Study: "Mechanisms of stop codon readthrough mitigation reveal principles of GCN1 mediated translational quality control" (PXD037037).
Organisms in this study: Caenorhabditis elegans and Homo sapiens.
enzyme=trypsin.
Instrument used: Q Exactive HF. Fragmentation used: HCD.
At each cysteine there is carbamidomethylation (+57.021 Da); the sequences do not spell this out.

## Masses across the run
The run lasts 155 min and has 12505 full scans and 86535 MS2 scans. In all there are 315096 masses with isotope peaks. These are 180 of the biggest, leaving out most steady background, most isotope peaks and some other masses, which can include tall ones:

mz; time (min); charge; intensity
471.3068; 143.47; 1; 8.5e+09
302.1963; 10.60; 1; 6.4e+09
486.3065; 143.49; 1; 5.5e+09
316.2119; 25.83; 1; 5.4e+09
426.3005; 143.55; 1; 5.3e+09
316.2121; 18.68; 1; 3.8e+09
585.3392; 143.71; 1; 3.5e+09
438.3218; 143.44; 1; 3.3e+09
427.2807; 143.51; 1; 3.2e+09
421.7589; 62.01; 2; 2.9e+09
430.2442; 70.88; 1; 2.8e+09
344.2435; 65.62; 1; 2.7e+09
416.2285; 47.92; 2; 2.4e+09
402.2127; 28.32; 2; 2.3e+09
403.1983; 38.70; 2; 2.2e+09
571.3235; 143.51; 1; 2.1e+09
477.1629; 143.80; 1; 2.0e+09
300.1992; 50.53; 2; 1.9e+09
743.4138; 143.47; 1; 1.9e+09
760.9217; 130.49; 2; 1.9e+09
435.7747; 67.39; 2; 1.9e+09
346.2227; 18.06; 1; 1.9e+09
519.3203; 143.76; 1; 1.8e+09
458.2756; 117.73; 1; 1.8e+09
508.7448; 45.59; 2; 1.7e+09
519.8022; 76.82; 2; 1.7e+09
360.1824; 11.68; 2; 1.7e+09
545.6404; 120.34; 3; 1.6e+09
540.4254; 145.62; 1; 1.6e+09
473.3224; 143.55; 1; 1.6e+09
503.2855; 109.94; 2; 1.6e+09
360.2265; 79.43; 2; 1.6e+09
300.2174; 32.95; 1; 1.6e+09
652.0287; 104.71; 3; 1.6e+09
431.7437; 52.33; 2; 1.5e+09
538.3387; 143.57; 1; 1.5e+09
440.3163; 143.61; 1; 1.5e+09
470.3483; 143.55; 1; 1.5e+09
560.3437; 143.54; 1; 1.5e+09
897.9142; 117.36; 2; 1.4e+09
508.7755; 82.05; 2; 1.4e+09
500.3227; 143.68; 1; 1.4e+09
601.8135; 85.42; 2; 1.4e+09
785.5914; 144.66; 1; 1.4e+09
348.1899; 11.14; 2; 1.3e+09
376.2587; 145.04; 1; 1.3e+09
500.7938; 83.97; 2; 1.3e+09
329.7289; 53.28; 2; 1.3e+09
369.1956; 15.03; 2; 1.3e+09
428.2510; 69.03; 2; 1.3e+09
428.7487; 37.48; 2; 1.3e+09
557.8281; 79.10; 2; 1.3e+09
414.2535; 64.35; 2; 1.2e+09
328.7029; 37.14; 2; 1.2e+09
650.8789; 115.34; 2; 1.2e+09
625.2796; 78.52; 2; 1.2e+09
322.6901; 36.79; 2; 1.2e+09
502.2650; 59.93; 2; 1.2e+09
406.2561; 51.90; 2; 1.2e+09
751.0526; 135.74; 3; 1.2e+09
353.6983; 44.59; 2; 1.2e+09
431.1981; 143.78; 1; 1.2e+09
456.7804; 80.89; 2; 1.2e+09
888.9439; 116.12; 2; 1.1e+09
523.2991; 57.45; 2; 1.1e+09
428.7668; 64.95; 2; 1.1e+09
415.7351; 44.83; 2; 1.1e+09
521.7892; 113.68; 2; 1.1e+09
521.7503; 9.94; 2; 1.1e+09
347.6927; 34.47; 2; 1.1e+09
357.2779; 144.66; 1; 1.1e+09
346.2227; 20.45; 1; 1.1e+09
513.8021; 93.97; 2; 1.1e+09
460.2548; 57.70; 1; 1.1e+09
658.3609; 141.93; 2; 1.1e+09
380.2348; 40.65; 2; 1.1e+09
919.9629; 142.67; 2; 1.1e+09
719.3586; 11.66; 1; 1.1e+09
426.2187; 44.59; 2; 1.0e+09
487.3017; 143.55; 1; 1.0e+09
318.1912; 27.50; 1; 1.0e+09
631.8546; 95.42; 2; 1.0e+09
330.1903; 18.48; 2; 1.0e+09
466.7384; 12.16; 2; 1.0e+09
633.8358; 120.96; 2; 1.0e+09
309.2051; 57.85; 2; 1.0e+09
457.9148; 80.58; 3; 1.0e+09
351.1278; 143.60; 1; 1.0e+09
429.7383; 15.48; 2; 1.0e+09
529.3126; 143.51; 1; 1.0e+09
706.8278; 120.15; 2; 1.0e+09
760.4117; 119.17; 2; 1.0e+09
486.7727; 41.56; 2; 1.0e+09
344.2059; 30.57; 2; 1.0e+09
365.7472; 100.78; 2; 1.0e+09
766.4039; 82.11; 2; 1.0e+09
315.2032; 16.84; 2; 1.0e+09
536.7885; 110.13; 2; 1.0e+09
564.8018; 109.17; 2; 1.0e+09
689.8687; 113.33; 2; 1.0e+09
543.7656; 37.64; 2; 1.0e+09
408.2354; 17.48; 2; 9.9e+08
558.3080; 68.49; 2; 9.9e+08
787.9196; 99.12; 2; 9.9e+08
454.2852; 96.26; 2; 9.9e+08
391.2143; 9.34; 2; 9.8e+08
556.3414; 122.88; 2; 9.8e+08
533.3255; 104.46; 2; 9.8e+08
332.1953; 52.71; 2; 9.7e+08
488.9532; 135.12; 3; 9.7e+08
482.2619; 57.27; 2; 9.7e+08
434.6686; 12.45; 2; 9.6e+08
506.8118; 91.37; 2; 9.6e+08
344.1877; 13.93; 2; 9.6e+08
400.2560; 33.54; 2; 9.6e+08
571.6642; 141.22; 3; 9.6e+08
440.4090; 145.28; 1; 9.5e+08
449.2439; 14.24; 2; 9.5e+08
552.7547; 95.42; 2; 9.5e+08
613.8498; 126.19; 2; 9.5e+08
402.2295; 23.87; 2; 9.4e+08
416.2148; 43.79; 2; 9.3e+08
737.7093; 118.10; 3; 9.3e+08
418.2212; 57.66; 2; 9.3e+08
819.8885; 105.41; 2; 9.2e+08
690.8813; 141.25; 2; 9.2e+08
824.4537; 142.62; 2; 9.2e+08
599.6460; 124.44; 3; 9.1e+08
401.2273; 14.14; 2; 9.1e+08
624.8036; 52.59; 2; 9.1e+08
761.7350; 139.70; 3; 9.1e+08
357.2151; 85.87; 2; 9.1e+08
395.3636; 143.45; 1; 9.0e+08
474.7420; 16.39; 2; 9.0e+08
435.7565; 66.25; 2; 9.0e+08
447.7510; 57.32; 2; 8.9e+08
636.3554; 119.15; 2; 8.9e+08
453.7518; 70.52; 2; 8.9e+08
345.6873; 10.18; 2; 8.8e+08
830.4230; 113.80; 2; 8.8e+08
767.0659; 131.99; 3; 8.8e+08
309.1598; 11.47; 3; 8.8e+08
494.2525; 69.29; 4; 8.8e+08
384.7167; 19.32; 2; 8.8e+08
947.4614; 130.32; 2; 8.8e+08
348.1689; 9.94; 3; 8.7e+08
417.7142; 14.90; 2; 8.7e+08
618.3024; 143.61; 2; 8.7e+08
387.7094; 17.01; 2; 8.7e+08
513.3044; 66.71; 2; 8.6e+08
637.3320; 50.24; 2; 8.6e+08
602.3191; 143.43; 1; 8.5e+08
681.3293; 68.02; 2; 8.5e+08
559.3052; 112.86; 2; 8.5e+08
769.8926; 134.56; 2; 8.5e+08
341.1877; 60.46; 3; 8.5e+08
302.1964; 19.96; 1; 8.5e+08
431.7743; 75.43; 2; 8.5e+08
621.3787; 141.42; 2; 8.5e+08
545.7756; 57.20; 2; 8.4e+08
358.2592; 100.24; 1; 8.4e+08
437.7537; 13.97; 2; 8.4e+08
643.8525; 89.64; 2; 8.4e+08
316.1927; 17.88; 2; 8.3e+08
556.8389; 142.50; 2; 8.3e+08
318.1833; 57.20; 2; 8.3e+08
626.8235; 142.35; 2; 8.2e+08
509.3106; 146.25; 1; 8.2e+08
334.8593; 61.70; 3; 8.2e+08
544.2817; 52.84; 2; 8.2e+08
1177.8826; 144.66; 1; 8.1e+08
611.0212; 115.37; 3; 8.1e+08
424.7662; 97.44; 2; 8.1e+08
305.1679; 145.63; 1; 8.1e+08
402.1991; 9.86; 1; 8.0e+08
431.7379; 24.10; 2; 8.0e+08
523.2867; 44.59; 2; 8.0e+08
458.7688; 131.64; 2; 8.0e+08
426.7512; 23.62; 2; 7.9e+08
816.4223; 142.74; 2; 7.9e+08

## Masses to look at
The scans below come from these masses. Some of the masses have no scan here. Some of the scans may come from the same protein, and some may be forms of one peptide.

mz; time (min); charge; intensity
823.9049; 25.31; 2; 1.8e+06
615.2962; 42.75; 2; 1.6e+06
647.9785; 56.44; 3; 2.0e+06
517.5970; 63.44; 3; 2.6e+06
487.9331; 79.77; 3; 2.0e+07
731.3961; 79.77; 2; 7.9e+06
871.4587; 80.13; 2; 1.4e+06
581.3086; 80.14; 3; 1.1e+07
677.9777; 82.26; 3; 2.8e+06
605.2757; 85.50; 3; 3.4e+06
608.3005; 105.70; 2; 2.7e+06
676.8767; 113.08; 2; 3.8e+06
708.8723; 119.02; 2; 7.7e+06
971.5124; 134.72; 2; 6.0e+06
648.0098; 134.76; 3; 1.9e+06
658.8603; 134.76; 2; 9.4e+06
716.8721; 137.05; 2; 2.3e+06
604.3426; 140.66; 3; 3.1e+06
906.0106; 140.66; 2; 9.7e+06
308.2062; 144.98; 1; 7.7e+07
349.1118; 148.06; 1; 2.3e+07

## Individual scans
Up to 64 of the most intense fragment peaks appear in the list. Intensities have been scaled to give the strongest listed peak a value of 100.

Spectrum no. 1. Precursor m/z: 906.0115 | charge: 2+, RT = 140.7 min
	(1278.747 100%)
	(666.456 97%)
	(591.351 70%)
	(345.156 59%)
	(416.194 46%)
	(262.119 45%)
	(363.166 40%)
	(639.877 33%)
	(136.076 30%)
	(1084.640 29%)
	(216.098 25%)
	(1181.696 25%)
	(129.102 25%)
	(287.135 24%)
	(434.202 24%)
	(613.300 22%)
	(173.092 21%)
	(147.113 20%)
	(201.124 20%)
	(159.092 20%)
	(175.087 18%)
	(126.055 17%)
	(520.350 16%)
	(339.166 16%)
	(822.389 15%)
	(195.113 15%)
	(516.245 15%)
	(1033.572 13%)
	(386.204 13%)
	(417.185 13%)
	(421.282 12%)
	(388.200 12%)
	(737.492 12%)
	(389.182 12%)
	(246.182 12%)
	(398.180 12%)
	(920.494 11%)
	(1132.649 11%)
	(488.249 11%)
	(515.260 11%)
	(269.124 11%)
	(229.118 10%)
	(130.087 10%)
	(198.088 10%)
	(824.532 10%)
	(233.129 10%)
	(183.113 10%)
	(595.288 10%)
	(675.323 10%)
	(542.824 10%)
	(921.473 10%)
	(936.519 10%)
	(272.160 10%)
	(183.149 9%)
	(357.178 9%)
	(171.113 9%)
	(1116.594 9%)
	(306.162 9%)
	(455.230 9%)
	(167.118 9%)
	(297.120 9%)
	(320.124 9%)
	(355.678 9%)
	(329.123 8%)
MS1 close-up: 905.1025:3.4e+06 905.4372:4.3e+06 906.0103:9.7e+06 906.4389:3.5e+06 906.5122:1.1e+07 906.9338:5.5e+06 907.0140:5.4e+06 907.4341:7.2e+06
Ranked matches: {"FNTAVPPPYSAPPLLVK": 0.99}
From: Innexin-12 (inx-12, O01634)
What each peak is: y1 147.11 | y2 246.18 | y6 666.46 | y7 737.49 | y8 824.53 | y10 1084.64 | y10++ 542.82 | y11 1181.70 | y11++ 591.35 | y12 1278.75 | y12++ 639.88 | b2 262.12 | b3 363.17 | b4 434.20 | y1-H2O 129.10 | y1-NH3 130.09 | b3-H2O 345.16 | b4-H2O 416.19 | b5-H2O 515.26 | b5-NH3 516.25 | b6-NH3 613.30 | int. PP-CO 167.12 | int. AV 171.11 | int. TA 173.09 | int. PP 195.11 | int. NT-H2O 198.09 | int. NT 216.10 | int. NTA-H2O 269.12 | int. TAV 272.16 | int. NTA 287.14 | int. NTAV 386.20 | int. PPLL 421.28 | int. PPPY 455.23 | int. PPLLV 520.35 | imm(Y) 136.08

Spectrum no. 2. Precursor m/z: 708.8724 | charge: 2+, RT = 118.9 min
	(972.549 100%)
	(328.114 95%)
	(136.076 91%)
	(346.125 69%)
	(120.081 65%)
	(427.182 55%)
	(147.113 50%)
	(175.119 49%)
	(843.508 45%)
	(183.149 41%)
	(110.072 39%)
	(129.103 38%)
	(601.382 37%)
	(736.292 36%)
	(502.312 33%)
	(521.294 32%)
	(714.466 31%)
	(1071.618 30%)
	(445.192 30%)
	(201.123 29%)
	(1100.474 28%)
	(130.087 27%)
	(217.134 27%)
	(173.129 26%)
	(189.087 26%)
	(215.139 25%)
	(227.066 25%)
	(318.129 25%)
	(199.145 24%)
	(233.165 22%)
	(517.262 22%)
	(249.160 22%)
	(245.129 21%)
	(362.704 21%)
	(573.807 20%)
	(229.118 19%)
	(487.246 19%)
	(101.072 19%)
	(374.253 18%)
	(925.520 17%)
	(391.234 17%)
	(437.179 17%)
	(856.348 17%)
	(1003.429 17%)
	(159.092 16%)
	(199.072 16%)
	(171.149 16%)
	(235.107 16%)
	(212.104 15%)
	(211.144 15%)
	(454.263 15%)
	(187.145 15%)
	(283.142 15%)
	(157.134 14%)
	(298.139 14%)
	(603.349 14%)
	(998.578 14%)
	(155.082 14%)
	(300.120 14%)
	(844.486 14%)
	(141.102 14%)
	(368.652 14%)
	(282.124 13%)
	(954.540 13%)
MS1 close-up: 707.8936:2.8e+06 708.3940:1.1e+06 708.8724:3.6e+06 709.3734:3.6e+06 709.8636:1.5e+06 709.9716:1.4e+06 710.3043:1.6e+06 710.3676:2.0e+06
Ranked matches: {"[+42.0106]-SDTVEELVQRAK": 0.99}
From: 14-3-3-like protein 1 (par-5, P41932)
What each peak is: y1 147.11 | y3 374.25 | y4 502.31 | y5 601.38 | y6 714.47 | y7 843.51 | y8 972.55 | y9 1071.62 | b3 346.13 | b4 445.19 | y1-H2O 129.10 | y1-NH3 130.09 | y2-NH3 201.12 | y8-H2O 954.54 | b2-H2O 227.07 | b3-H2O 328.11 | b4-H2O 427.18 | a3 318.13 | imm(Q) 101.07

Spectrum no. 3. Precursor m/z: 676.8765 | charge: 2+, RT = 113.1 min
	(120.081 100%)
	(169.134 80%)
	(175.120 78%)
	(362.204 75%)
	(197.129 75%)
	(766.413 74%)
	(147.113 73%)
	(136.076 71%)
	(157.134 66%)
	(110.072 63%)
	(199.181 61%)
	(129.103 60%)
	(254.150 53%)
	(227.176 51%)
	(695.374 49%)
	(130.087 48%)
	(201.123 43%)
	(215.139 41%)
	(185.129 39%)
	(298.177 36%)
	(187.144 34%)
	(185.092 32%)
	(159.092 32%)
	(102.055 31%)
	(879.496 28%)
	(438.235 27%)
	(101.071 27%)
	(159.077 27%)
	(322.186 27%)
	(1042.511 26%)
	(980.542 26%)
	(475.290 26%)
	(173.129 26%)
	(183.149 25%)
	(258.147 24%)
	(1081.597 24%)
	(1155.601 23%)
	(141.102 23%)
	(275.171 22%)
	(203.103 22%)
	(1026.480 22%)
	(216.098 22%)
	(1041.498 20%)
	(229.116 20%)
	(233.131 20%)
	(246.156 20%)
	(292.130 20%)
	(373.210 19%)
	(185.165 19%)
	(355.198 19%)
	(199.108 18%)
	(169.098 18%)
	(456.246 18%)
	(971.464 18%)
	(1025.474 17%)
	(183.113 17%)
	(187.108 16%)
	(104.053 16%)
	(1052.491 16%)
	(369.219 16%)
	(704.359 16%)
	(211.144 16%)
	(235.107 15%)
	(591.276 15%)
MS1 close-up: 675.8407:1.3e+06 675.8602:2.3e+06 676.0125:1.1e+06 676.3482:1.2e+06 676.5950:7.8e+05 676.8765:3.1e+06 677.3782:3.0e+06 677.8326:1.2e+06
Ranked matches: {"GTITTIAGYISQK": 0.99}
From: Innexin-12 (inx-12, O01634)
What each peak is: y1 147.11 | y2 275.17 | y3 362.20 | y4 475.29 | y6 695.37 | y7 766.41 | y8 879.50 | y9 980.54 | y10 1081.60 | b2 159.08 | b4 373.21 | y1-H2O 129.10 | y1-NH3 130.09 | y2-NH3 258.15 | b3-H2O 254.15 | b4-H2O 355.20 | b5-H2O 456.25 | int. AGY 292.13 | imm(Q) 101.07 | imm(Y) 136.08

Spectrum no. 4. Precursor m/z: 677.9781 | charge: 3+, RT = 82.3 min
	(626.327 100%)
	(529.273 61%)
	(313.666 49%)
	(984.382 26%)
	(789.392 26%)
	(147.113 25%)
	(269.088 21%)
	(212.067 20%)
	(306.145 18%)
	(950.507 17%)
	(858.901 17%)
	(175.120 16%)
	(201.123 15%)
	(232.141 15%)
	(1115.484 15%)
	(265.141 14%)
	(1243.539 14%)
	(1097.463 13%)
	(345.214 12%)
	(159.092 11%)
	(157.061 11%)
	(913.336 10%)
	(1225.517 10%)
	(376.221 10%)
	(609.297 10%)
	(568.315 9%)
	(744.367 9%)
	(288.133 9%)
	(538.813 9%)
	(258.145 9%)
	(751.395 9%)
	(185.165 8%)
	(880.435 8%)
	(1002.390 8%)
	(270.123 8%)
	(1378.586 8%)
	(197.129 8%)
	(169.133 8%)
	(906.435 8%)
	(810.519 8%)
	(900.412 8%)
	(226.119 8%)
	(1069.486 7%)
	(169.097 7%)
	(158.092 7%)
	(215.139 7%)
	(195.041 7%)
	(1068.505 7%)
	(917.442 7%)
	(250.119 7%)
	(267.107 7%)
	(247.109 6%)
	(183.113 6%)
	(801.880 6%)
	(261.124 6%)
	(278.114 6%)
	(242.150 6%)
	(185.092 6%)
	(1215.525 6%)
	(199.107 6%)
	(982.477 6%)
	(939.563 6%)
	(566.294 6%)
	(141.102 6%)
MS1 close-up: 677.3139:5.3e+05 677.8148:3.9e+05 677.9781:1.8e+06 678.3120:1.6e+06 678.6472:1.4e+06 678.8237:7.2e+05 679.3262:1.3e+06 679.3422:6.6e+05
Ranked matches: {"EWNDDRDALQYPPAEGR": 0.99}
From: CUP-5L (cup-5, Q8T666)
What each peak is: y1 175.12 | y2 232.14 | y5 529.27 | y5++ 265.14 | y6 626.33 | y6++ 313.67 | y7 789.39 | y8 917.44 | y13++ 744.37 | y14++ 801.88 | y15++ 858.90 | b8 1002.39 | b9 1115.48 | b10 1243.54 | y1-NH3 158.09 | y6-NH3 609.30 | y8-NH3 900.41 | b7-H2O 913.34 | b8-H2O 984.38 | b9-H2O 1097.46 | b10-H2O 1225.52 | a2 288.13 | int. PA-CO 141.10 | int. PA 169.10 | int. LQ 242.15 | int. YP 261.12 | imm(W) 159.09

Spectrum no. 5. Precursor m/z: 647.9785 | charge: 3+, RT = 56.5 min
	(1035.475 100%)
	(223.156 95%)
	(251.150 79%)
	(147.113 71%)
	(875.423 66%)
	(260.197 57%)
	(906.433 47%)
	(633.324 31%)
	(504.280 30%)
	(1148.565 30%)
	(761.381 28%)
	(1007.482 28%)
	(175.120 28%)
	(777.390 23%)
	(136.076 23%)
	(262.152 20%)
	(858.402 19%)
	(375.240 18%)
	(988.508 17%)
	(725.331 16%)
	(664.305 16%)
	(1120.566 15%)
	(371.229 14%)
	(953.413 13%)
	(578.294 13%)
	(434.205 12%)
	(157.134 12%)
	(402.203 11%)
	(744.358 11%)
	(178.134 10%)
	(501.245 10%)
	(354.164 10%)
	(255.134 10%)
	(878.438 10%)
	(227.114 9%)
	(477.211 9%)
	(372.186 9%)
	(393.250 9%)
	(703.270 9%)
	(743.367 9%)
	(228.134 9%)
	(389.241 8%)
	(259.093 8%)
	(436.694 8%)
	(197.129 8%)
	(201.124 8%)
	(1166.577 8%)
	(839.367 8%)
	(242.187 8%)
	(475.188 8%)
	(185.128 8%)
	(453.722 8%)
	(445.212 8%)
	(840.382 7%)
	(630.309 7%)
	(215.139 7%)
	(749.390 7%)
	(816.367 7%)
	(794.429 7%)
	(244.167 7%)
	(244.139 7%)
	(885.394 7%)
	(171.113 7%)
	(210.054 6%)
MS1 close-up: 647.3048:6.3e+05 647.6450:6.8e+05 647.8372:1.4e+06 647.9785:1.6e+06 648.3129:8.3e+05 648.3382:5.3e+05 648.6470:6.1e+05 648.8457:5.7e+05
Ranked matches: {"HIPTEM[+15.9949]NNLNQEEISR via the M+1 peak": 0.99}
From: Alpha-1,2-mannosyltransferase algn-9 (algn-9, P54002)
What each peak is: y1 175.12 | y2 262.15 | y3 375.24 | y4 504.28 | y5 633.32 | y6 761.38 | y7 875.42 | y8 988.51 | b2 251.15 | b5 578.29 | b6 725.33 | b7 839.37 | b8 953.41 | b8++ 477.21 | b14++ 840.38 | y2-H2O 244.14 | y6-H2O 743.37 | y6-NH3 744.36 | y6-H2O++ 372.19 | y7-NH3 858.40 | b6-H2O++ 354.16 | a2 223.16 | int. IS 201.12 | int. NL 228.13 | int. EE 259.09 | int. PTEM[+15.9949] 475.19 | int. PTEM[+15.9949]NN 703.27

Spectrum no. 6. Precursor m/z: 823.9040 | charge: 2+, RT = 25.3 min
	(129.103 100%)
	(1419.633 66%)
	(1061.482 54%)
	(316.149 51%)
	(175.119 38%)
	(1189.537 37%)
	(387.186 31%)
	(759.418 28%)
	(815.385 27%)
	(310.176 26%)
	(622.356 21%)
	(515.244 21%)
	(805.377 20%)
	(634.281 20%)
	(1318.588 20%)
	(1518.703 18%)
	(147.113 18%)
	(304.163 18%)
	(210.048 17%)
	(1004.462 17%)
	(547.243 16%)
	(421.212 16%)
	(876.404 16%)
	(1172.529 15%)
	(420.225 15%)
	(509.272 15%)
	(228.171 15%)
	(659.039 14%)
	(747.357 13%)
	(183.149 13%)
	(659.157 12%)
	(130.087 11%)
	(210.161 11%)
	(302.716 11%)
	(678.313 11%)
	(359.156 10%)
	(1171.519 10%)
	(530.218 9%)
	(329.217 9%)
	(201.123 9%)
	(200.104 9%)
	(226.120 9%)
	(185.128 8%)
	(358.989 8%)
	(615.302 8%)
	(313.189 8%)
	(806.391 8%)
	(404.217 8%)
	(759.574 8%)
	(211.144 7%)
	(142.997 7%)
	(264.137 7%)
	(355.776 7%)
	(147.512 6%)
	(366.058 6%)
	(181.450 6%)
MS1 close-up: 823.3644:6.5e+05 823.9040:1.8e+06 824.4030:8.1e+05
Ranked matches: {"KVTEQGQELSNEER": 0.99}
From: 14-3-3-like protein 1 (par-5, P41932)
What each peak is: y1 175.12 | y2 304.16 | y4 547.24 | y5 634.28 | y6 747.36 | y7 876.40 | y8 1004.46 | y9 1061.48 | y10 1189.54 | y11 1318.59 | y12 1419.63 | y13 1518.70 | b2 228.17 | b3 329.22 | y4-NH3 530.22 | y10-H2O 1171.52 | y10-NH3 1172.53 | b2-H2O 210.16 | b2-NH3 211.14 | prec-NH3++ 815.39 | int. VT 201.12 | int. TEQ 359.16

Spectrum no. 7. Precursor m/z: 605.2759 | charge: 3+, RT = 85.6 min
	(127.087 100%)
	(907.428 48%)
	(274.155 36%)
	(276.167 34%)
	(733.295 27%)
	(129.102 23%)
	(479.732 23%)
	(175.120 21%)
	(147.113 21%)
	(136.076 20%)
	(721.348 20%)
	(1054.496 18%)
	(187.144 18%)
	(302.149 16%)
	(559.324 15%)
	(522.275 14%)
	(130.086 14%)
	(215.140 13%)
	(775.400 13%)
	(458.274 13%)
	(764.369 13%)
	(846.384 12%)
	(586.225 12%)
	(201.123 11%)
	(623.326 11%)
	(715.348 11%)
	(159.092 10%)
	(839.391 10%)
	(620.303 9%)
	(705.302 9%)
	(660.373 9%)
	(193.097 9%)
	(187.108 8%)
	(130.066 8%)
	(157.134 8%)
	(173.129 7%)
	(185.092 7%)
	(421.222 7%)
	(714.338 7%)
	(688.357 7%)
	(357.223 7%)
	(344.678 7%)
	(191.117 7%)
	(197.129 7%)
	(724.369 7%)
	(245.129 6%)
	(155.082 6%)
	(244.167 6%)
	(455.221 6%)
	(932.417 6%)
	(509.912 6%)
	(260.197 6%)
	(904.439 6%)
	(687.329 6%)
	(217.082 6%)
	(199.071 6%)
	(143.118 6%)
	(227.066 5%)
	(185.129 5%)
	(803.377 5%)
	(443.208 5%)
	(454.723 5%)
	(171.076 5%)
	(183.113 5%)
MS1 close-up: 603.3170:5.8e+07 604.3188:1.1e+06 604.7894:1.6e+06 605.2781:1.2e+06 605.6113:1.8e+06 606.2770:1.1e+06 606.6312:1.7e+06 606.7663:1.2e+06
Ranked matches: {"M[+15.9949]SHVDFLEDTTTVM[+15.9949]R": 0.90}
From: CUP-5L (cup-5, Q8T666)
What each peak is: y1 175.12 | y3 421.22 | y4 522.28 | y5 623.33 | y6 724.37 | y7 839.39 | b5 586.23 | b6 733.30 | b7 846.38 | y3-CH4SO 357.22 | y4-CH4SO 458.27 | y5-CH4SO 559.32 | y6-CH4SO 660.37 | y7-CH4SO 775.40 | y8-CH4SO 904.44 | b2-CH4SO 171.08 | a6 705.30

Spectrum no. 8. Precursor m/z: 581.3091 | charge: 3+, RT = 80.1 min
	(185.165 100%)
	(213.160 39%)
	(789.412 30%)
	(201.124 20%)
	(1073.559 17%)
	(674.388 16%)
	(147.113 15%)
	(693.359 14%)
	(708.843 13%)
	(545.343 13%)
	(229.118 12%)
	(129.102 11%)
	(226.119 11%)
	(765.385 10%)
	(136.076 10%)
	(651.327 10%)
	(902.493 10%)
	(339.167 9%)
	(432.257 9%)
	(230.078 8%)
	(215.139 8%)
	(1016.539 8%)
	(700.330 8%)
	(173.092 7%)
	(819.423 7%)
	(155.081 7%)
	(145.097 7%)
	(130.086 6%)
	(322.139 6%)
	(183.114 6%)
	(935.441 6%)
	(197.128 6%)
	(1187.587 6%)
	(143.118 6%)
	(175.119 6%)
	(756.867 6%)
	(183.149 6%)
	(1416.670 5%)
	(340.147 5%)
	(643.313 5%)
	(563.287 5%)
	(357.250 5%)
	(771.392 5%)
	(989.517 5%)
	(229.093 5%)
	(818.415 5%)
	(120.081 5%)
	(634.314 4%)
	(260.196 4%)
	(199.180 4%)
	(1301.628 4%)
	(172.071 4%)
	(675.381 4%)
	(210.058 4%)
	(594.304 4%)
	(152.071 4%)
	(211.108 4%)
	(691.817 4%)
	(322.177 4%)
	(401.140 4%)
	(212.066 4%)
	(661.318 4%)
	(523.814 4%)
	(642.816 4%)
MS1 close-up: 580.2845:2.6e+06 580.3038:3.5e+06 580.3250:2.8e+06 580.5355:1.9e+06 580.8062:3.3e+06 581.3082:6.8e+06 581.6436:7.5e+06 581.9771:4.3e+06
Ranked matches: {"IVIDNNGNIDELREK": 0.99}
From: Uncharacterized protein T05G5.5 (T05G5.5, P34558)
What each peak is: y1 147.11 | y3 432.26 | y4 545.34 | y5 674.39 | y6 789.41 | y7 902.49 | y8 1016.54 | y9 1073.56 | y10 1187.59 | y10++ 594.30 | y11 1301.63 | y11++ 651.33 | y12 1416.67 | y12++ 708.84 | y13++ 765.39 | b2 213.16 | y1-H2O 129.10 | y1-NH3 130.09 | y6-H2O 771.39 | y11-NH3++ 642.82 | y12-NH3++ 700.33 | y13-NH3++ 756.87 | a2 185.17 | int. NG 172.07 | int. ID-CO 201.12 | int. NN 229.09 | int. ID 229.12 | int. DN 230.08 | int. DNNG 401.14 | y11-NH3++ iso1 643.31

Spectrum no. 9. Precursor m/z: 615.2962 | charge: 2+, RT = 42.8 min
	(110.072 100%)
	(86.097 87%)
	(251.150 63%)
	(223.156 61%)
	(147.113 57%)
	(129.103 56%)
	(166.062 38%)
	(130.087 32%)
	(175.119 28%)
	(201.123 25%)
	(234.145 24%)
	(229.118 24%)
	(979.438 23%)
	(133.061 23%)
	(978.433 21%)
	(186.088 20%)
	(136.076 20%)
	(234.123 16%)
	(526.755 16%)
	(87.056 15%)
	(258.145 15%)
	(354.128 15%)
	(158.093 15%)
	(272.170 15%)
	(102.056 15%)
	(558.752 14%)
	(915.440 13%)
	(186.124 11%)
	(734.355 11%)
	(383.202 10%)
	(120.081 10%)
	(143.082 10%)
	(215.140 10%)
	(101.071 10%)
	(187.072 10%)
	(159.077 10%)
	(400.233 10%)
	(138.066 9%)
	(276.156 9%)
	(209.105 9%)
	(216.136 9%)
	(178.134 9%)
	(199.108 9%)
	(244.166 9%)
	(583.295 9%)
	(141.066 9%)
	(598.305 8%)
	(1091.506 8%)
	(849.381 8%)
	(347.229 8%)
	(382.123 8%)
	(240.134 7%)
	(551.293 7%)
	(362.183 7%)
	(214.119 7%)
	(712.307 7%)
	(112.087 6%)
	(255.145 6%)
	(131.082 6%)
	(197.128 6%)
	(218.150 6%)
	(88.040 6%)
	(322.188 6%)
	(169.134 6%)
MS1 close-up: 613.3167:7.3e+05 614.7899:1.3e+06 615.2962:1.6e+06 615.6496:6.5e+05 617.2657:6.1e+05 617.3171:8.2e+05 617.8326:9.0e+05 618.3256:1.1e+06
Ranked matches: {"IHAQM[+15.9949]DIEEK": 0.85}
From: Uncharacterized protein T05G5.5 (T05G5.5, P34558)
What each peak is: y1 147.11 | y2 276.16 | y8 979.44 | y9++ 558.75 | b2 251.15 | b3 322.19 | b6 712.31 | y1-H2O 129.10 | y1-NH3 130.09 | y2-H2O 258.15 | y8-CH4SO 915.44 | y9-CH4SO++ 526.76 | a2 223.16 | prec-CH4SO++ 583.30 | int. DI-CO 201.12 | int. HA 209.11 | int. DI 229.12 | imm(L/I) 86.10 | imm(D) 88.04 | imm(Q) 101.07 | imm(E) 102.06 | imm(H) 110.07

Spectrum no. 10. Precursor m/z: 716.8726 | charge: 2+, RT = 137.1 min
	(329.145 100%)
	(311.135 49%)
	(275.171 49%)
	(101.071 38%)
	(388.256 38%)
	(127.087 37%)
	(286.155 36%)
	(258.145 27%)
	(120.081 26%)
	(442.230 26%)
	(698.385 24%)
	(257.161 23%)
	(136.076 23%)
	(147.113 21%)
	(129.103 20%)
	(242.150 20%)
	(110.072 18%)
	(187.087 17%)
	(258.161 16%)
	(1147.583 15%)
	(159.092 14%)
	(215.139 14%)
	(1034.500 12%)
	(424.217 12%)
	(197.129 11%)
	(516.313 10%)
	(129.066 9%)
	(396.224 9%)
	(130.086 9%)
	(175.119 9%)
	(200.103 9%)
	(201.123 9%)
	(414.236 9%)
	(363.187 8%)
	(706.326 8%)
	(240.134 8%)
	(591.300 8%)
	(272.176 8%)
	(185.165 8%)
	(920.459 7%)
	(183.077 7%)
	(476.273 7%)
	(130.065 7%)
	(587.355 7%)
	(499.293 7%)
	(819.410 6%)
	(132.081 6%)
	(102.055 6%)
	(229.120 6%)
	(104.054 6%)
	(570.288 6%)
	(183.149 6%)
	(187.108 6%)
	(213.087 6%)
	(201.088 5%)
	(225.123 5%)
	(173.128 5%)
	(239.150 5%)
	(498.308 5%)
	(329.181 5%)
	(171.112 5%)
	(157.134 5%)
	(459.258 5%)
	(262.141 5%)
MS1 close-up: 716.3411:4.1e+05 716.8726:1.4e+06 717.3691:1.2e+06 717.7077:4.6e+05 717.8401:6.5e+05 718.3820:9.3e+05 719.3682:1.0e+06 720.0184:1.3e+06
Ranked matches: {"VWLNTLDDLTDK": 0.99}
From: Protein kinase domain-containing protein (mtk-1, Q960A2)
What each peak is: y1 147.11 | y2 262.14 | y3 363.19 | y4 476.27 | y5 591.30 | y6 706.33 | y7 819.41 | y8 920.46 | y9 1034.50 | y10 1147.58 | b2 286.16 | y1-H2O 129.10 | y1-NH3 130.09 | a2 258.16 | imm(W) 159.09

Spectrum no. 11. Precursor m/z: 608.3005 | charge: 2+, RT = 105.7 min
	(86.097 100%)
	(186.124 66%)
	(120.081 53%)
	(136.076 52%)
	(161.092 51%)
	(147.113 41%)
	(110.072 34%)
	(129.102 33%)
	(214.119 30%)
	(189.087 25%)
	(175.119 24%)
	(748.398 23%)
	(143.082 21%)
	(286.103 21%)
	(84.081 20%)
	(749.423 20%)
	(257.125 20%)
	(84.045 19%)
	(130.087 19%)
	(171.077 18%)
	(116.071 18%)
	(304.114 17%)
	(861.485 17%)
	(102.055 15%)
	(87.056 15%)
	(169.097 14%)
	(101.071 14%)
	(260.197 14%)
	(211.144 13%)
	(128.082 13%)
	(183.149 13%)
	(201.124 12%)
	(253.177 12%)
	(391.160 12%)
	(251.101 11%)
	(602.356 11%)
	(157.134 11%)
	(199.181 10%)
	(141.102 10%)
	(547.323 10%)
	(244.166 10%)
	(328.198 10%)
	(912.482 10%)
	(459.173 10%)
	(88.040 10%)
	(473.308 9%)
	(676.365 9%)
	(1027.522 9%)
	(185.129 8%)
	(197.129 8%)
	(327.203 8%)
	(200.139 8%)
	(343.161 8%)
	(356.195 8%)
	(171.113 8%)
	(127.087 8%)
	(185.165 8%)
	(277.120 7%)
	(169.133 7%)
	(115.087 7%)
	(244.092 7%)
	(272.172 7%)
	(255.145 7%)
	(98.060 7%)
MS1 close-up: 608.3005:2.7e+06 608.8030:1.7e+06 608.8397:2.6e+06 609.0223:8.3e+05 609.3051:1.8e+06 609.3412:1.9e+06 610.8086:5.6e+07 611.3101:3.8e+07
Ranked matches: {"TSDYFENVLK": 0.99}
From: CUP-5L (cup-5, Q8T666)
What each peak is: y1 147.11 | y2 260.20 | y4 473.31 | y5 602.36 | y6 749.42 | y7 912.48 | b2 189.09 | b3 304.11 | y1-H2O 129.10 | y1-NH3 130.09 | b2-H2O 171.08 | b3-H2O 286.10 | a2 161.09 | int. NV-CO 186.12 | int. NV 214.12 | int. EN 244.09 | int. FE 277.12 | int. NVL 327.20 | int. ENV 343.16 | int. FEN 391.16 | imm(E-H2O) 84.05 | imm(K-NH3) 84.08 | imm(L/I) 86.10 | imm(N) 87.06 | imm(D) 88.04 | imm(E) 102.06 | imm(F) 120.08 | imm(Y) 136.08
Looks chimeric with: AANVLFLESPR, 2+, precursor 608.84. Ions: b2 143.08 | y1 175.12 | b3 257.13 | y2 272.17 | b4 356.20 | y6 748.40 | y7 861.49

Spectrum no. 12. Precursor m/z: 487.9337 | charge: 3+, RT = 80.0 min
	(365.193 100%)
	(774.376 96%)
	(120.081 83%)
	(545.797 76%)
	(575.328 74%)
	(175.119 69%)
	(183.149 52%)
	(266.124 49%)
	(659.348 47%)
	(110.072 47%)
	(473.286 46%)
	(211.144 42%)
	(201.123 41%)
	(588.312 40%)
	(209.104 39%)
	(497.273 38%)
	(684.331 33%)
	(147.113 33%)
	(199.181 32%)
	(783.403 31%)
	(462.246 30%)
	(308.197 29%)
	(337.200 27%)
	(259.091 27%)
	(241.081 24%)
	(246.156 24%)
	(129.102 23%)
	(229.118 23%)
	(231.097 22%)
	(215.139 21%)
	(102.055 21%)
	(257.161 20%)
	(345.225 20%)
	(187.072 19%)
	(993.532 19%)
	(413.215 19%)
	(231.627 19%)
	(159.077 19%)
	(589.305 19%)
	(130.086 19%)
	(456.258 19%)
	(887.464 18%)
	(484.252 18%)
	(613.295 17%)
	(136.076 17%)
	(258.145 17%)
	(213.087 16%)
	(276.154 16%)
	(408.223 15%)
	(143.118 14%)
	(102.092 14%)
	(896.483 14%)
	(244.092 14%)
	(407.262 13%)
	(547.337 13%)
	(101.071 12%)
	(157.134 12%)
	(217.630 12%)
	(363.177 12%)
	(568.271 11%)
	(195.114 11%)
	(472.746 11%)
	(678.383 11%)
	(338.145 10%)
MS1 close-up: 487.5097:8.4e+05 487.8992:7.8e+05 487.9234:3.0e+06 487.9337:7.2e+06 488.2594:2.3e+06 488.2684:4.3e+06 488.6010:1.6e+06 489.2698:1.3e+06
Ranked matches: {"AHGVPIIDADQVAR": 0.99}
From: Uncharacterized protein T05G5.5 (T05G5.5, P34558)
What each peak is: y1 175.12 | y2 246.16 | y3 345.23 | y4 473.29 | y5 588.31 | y6 659.35 | y7 774.38 | y8 887.46 | b2 209.10 | b3 266.12 | b4 365.19 | b5 462.25 | b5++ 231.63 | b6 575.33 | y4-NH3 456.26 | a4 337.20 | a6 547.34 | imm(Q) 101.07 | imm(H) 110.07
Looks chimeric with: EEIPPLVAEAHEK, 3+, precursor 487.93. Ions: y1 147.11 | b2 259.09 | y2 276.15 | y3 413.22 | y4 484.25 | y5 613.30 | y6 684.33 | y7 783.40 | y8 896.48 | y9 993.53

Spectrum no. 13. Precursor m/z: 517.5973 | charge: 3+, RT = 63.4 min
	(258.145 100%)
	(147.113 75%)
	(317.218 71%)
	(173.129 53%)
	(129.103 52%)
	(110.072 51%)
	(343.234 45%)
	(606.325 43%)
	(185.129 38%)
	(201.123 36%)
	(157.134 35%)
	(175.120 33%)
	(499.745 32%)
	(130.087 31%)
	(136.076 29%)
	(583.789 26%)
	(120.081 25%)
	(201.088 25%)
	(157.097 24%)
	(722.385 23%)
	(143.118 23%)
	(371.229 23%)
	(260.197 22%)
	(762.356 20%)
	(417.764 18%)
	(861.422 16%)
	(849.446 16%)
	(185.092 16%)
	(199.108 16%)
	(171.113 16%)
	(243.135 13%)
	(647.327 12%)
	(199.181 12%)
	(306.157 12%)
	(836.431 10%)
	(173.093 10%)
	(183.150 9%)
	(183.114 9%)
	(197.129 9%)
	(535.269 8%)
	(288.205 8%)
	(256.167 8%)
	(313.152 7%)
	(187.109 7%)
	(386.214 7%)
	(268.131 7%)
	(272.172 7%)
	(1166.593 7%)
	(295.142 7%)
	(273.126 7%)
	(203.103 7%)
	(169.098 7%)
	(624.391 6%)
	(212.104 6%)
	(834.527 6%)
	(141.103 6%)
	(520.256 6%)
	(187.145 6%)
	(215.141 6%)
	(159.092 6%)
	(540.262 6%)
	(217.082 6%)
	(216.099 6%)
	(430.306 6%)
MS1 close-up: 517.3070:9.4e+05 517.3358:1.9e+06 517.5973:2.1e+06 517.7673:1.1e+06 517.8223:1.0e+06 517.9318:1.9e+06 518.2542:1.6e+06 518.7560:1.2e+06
Ranked matches: {"SPTVPAHVDQVNMR": 0.99}
From: Protein mom-5 (mom-5, A0A0K3AWM6)
What each peak is: y1 175.12 | y2 306.16 | y5 647.33 | y6 762.36 | y7 861.42 | y8++ 499.75 | y9++ 535.27 | y10 1166.59 | y10++ 583.79 | b2 185.09 | b3-H2O 268.13 | b8-H2O++ 386.21 | a2 157.10 | a3 258.15 | imm(H) 110.07

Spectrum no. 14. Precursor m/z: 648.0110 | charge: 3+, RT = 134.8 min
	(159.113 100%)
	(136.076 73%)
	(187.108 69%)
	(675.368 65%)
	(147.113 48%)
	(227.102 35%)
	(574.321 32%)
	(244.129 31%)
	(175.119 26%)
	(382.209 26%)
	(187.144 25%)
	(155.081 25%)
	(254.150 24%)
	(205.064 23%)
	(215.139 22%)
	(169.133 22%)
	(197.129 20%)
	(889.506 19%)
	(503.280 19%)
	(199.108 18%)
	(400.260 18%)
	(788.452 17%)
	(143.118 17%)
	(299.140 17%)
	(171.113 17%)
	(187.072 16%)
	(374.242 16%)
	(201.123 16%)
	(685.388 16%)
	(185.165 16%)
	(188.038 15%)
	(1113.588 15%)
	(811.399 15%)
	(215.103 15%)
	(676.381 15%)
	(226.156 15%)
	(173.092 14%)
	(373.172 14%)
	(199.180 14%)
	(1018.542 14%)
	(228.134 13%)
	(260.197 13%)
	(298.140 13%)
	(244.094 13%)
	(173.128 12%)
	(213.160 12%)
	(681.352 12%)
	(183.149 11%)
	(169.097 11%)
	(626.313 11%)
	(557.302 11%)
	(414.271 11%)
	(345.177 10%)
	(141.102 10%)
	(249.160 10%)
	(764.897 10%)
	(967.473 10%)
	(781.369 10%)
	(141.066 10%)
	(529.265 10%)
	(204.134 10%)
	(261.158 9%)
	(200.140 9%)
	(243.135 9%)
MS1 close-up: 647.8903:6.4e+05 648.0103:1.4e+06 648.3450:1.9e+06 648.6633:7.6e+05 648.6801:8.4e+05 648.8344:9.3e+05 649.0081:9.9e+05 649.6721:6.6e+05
Ranked matches: {"SVGEPGVQGLETLTAENLK": 0.99}
From: Aspartate dehydrogenase domain-containing protein (CELE_F17C8.9, C0P278)
What each peak is: y1 147.11 | y2 260.20 | y3 374.24 | y4 503.28 | y5 574.32 | y6 675.37 | y7 788.45 | y8 889.51 | y9 1018.54 | b2 187.11 | b3 244.13 | b4 373.17 | b7 626.31 | b9 811.40 | b2-H2O 169.10 | a2 159.11 | a4 345.18 | int. PGV 254.15 | int. PGVQ 382.21

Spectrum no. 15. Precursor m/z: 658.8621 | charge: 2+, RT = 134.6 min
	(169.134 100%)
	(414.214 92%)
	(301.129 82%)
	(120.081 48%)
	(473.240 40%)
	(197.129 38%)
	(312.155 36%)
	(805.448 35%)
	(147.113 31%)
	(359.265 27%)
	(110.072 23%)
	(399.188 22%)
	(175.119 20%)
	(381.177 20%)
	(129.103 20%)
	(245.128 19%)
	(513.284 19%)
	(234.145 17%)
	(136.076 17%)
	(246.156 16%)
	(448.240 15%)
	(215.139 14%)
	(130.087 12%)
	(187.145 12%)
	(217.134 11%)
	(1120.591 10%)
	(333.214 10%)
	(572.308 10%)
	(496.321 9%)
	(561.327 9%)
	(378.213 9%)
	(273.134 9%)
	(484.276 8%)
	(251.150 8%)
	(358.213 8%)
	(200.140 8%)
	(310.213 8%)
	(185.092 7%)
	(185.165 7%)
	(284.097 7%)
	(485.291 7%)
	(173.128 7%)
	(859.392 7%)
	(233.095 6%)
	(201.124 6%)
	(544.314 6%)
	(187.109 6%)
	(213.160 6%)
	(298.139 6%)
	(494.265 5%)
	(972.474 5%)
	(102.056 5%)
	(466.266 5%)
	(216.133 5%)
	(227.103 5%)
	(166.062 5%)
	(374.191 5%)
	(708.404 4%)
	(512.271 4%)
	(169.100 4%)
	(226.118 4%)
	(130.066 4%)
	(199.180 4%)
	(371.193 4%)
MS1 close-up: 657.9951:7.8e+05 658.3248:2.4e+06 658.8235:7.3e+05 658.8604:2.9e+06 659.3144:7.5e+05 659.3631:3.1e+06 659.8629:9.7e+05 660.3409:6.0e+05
Ranked matches: {"PVDSLPFIDVSK": 0.99}
From: Alpha-1,2-mannosyltransferase algn-9 (algn-9, P54002)
What each peak is: y1 147.11 | y2 234.15 | y3 333.21 | y4 448.24 | y5 561.33 | y7 805.45 | y10 1120.59 | b2 197.13 | b3 312.16 | b4 399.19 | b5 512.27 | y1-H2O 129.10 | y1-NH3 130.09 | y2-H2O 216.13 | b4-H2O 381.18 | b5-H2O 494.27 | a2 169.13 | a4 371.19 | a5 484.28 | int. SL-CO 173.13 | int. VS 187.11 | int. SL 201.12 | int. PF-CO 217.13 | int. PF 245.13 | int. LPF 358.21 | int. PFID 473.24 | int. PFIDV 572.31 | imm(F) 120.08

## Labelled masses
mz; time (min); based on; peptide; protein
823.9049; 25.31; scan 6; KVTEQGQELSNEER; par-5
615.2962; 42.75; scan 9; IHAQM[+15.9949]DIEEK; T05G5.5
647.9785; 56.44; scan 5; HIPTEM[+15.9949]NNLNQEEISR via the M+1 peak; algn-9
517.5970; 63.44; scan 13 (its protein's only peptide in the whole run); SPTVPAHVDQVNMR; mom-5 (rests on one peptide)
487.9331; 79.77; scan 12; AHGVPIIDADQVAR; T05G5.5
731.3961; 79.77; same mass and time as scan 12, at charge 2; AHGVPIIDADQVAR; T05G5.5
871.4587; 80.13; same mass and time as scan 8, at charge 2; IVIDNNGNIDELREK; T05G5.5
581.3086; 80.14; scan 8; IVIDNNGNIDELREK; T05G5.5
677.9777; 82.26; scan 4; EWNDDRDALQYPPAEGR; cup-5
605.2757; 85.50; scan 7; M[+15.9949]SHVDFLEDTTTVM[+15.9949]R; cup-5
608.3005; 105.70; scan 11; TSDYFENVLK; cup-5
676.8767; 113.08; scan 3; GTITTIAGYISQK; inx-12
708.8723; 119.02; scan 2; [+42.0106]-SDTVEELVQRAK; par-5
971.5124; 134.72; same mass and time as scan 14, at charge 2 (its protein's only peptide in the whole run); SVGEPGVQGLETLTAENLK; Aspartate dehydrogenase domain-containing protein (C0P278) (rests on one peptide)
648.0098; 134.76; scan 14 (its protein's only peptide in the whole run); SVGEPGVQGLETLTAENLK; Aspartate dehydrogenase domain-containing protein (C0P278) (rests on one peptide)
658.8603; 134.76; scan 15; PVDSLPFIDVSK; algn-9
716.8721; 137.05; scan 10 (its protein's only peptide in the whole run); VWLNTLDDLTDK; mtk-1 (rests on one peptide)
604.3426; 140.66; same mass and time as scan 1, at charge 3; FNTAVPPPYSAPPLLVK; inx-12
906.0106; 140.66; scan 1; FNTAVPPPYSAPPLLVK; inx-12
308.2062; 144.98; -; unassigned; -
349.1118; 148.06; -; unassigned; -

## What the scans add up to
- Scans 1 and 3: 2 peptides of Innexin-12 (inx-12, O01634). These scans cover residues 163-175 and 377-393 of its 408 residues.
- Scans 2 and 6: 2 peptides of 14-3-3-like protein 1 (par-5, P41932). These scans cover residues 2-13 and 30-43 of its 248 residues.
- Scans 4, 7 and 11: 3 peptides of CUP-5L (cup-5, Q8T666). These scans cover residues 96-110, 116-132 and 363-372 of its 668 residues.
- Scans 5 and 15: 2 peptides of Alpha-1,2-mannosyltransferase algn-9 (algn-9, P54002). These scans cover residues 510-525 and 558-569 of its 603 residues.
- Scans 8, 9 and 12: 3 peptides of Uncharacterized protein T05G5.5 (T05G5.5, P34558). These scans cover residues 33-46, 170-179 and 185-199 of its 237 residues.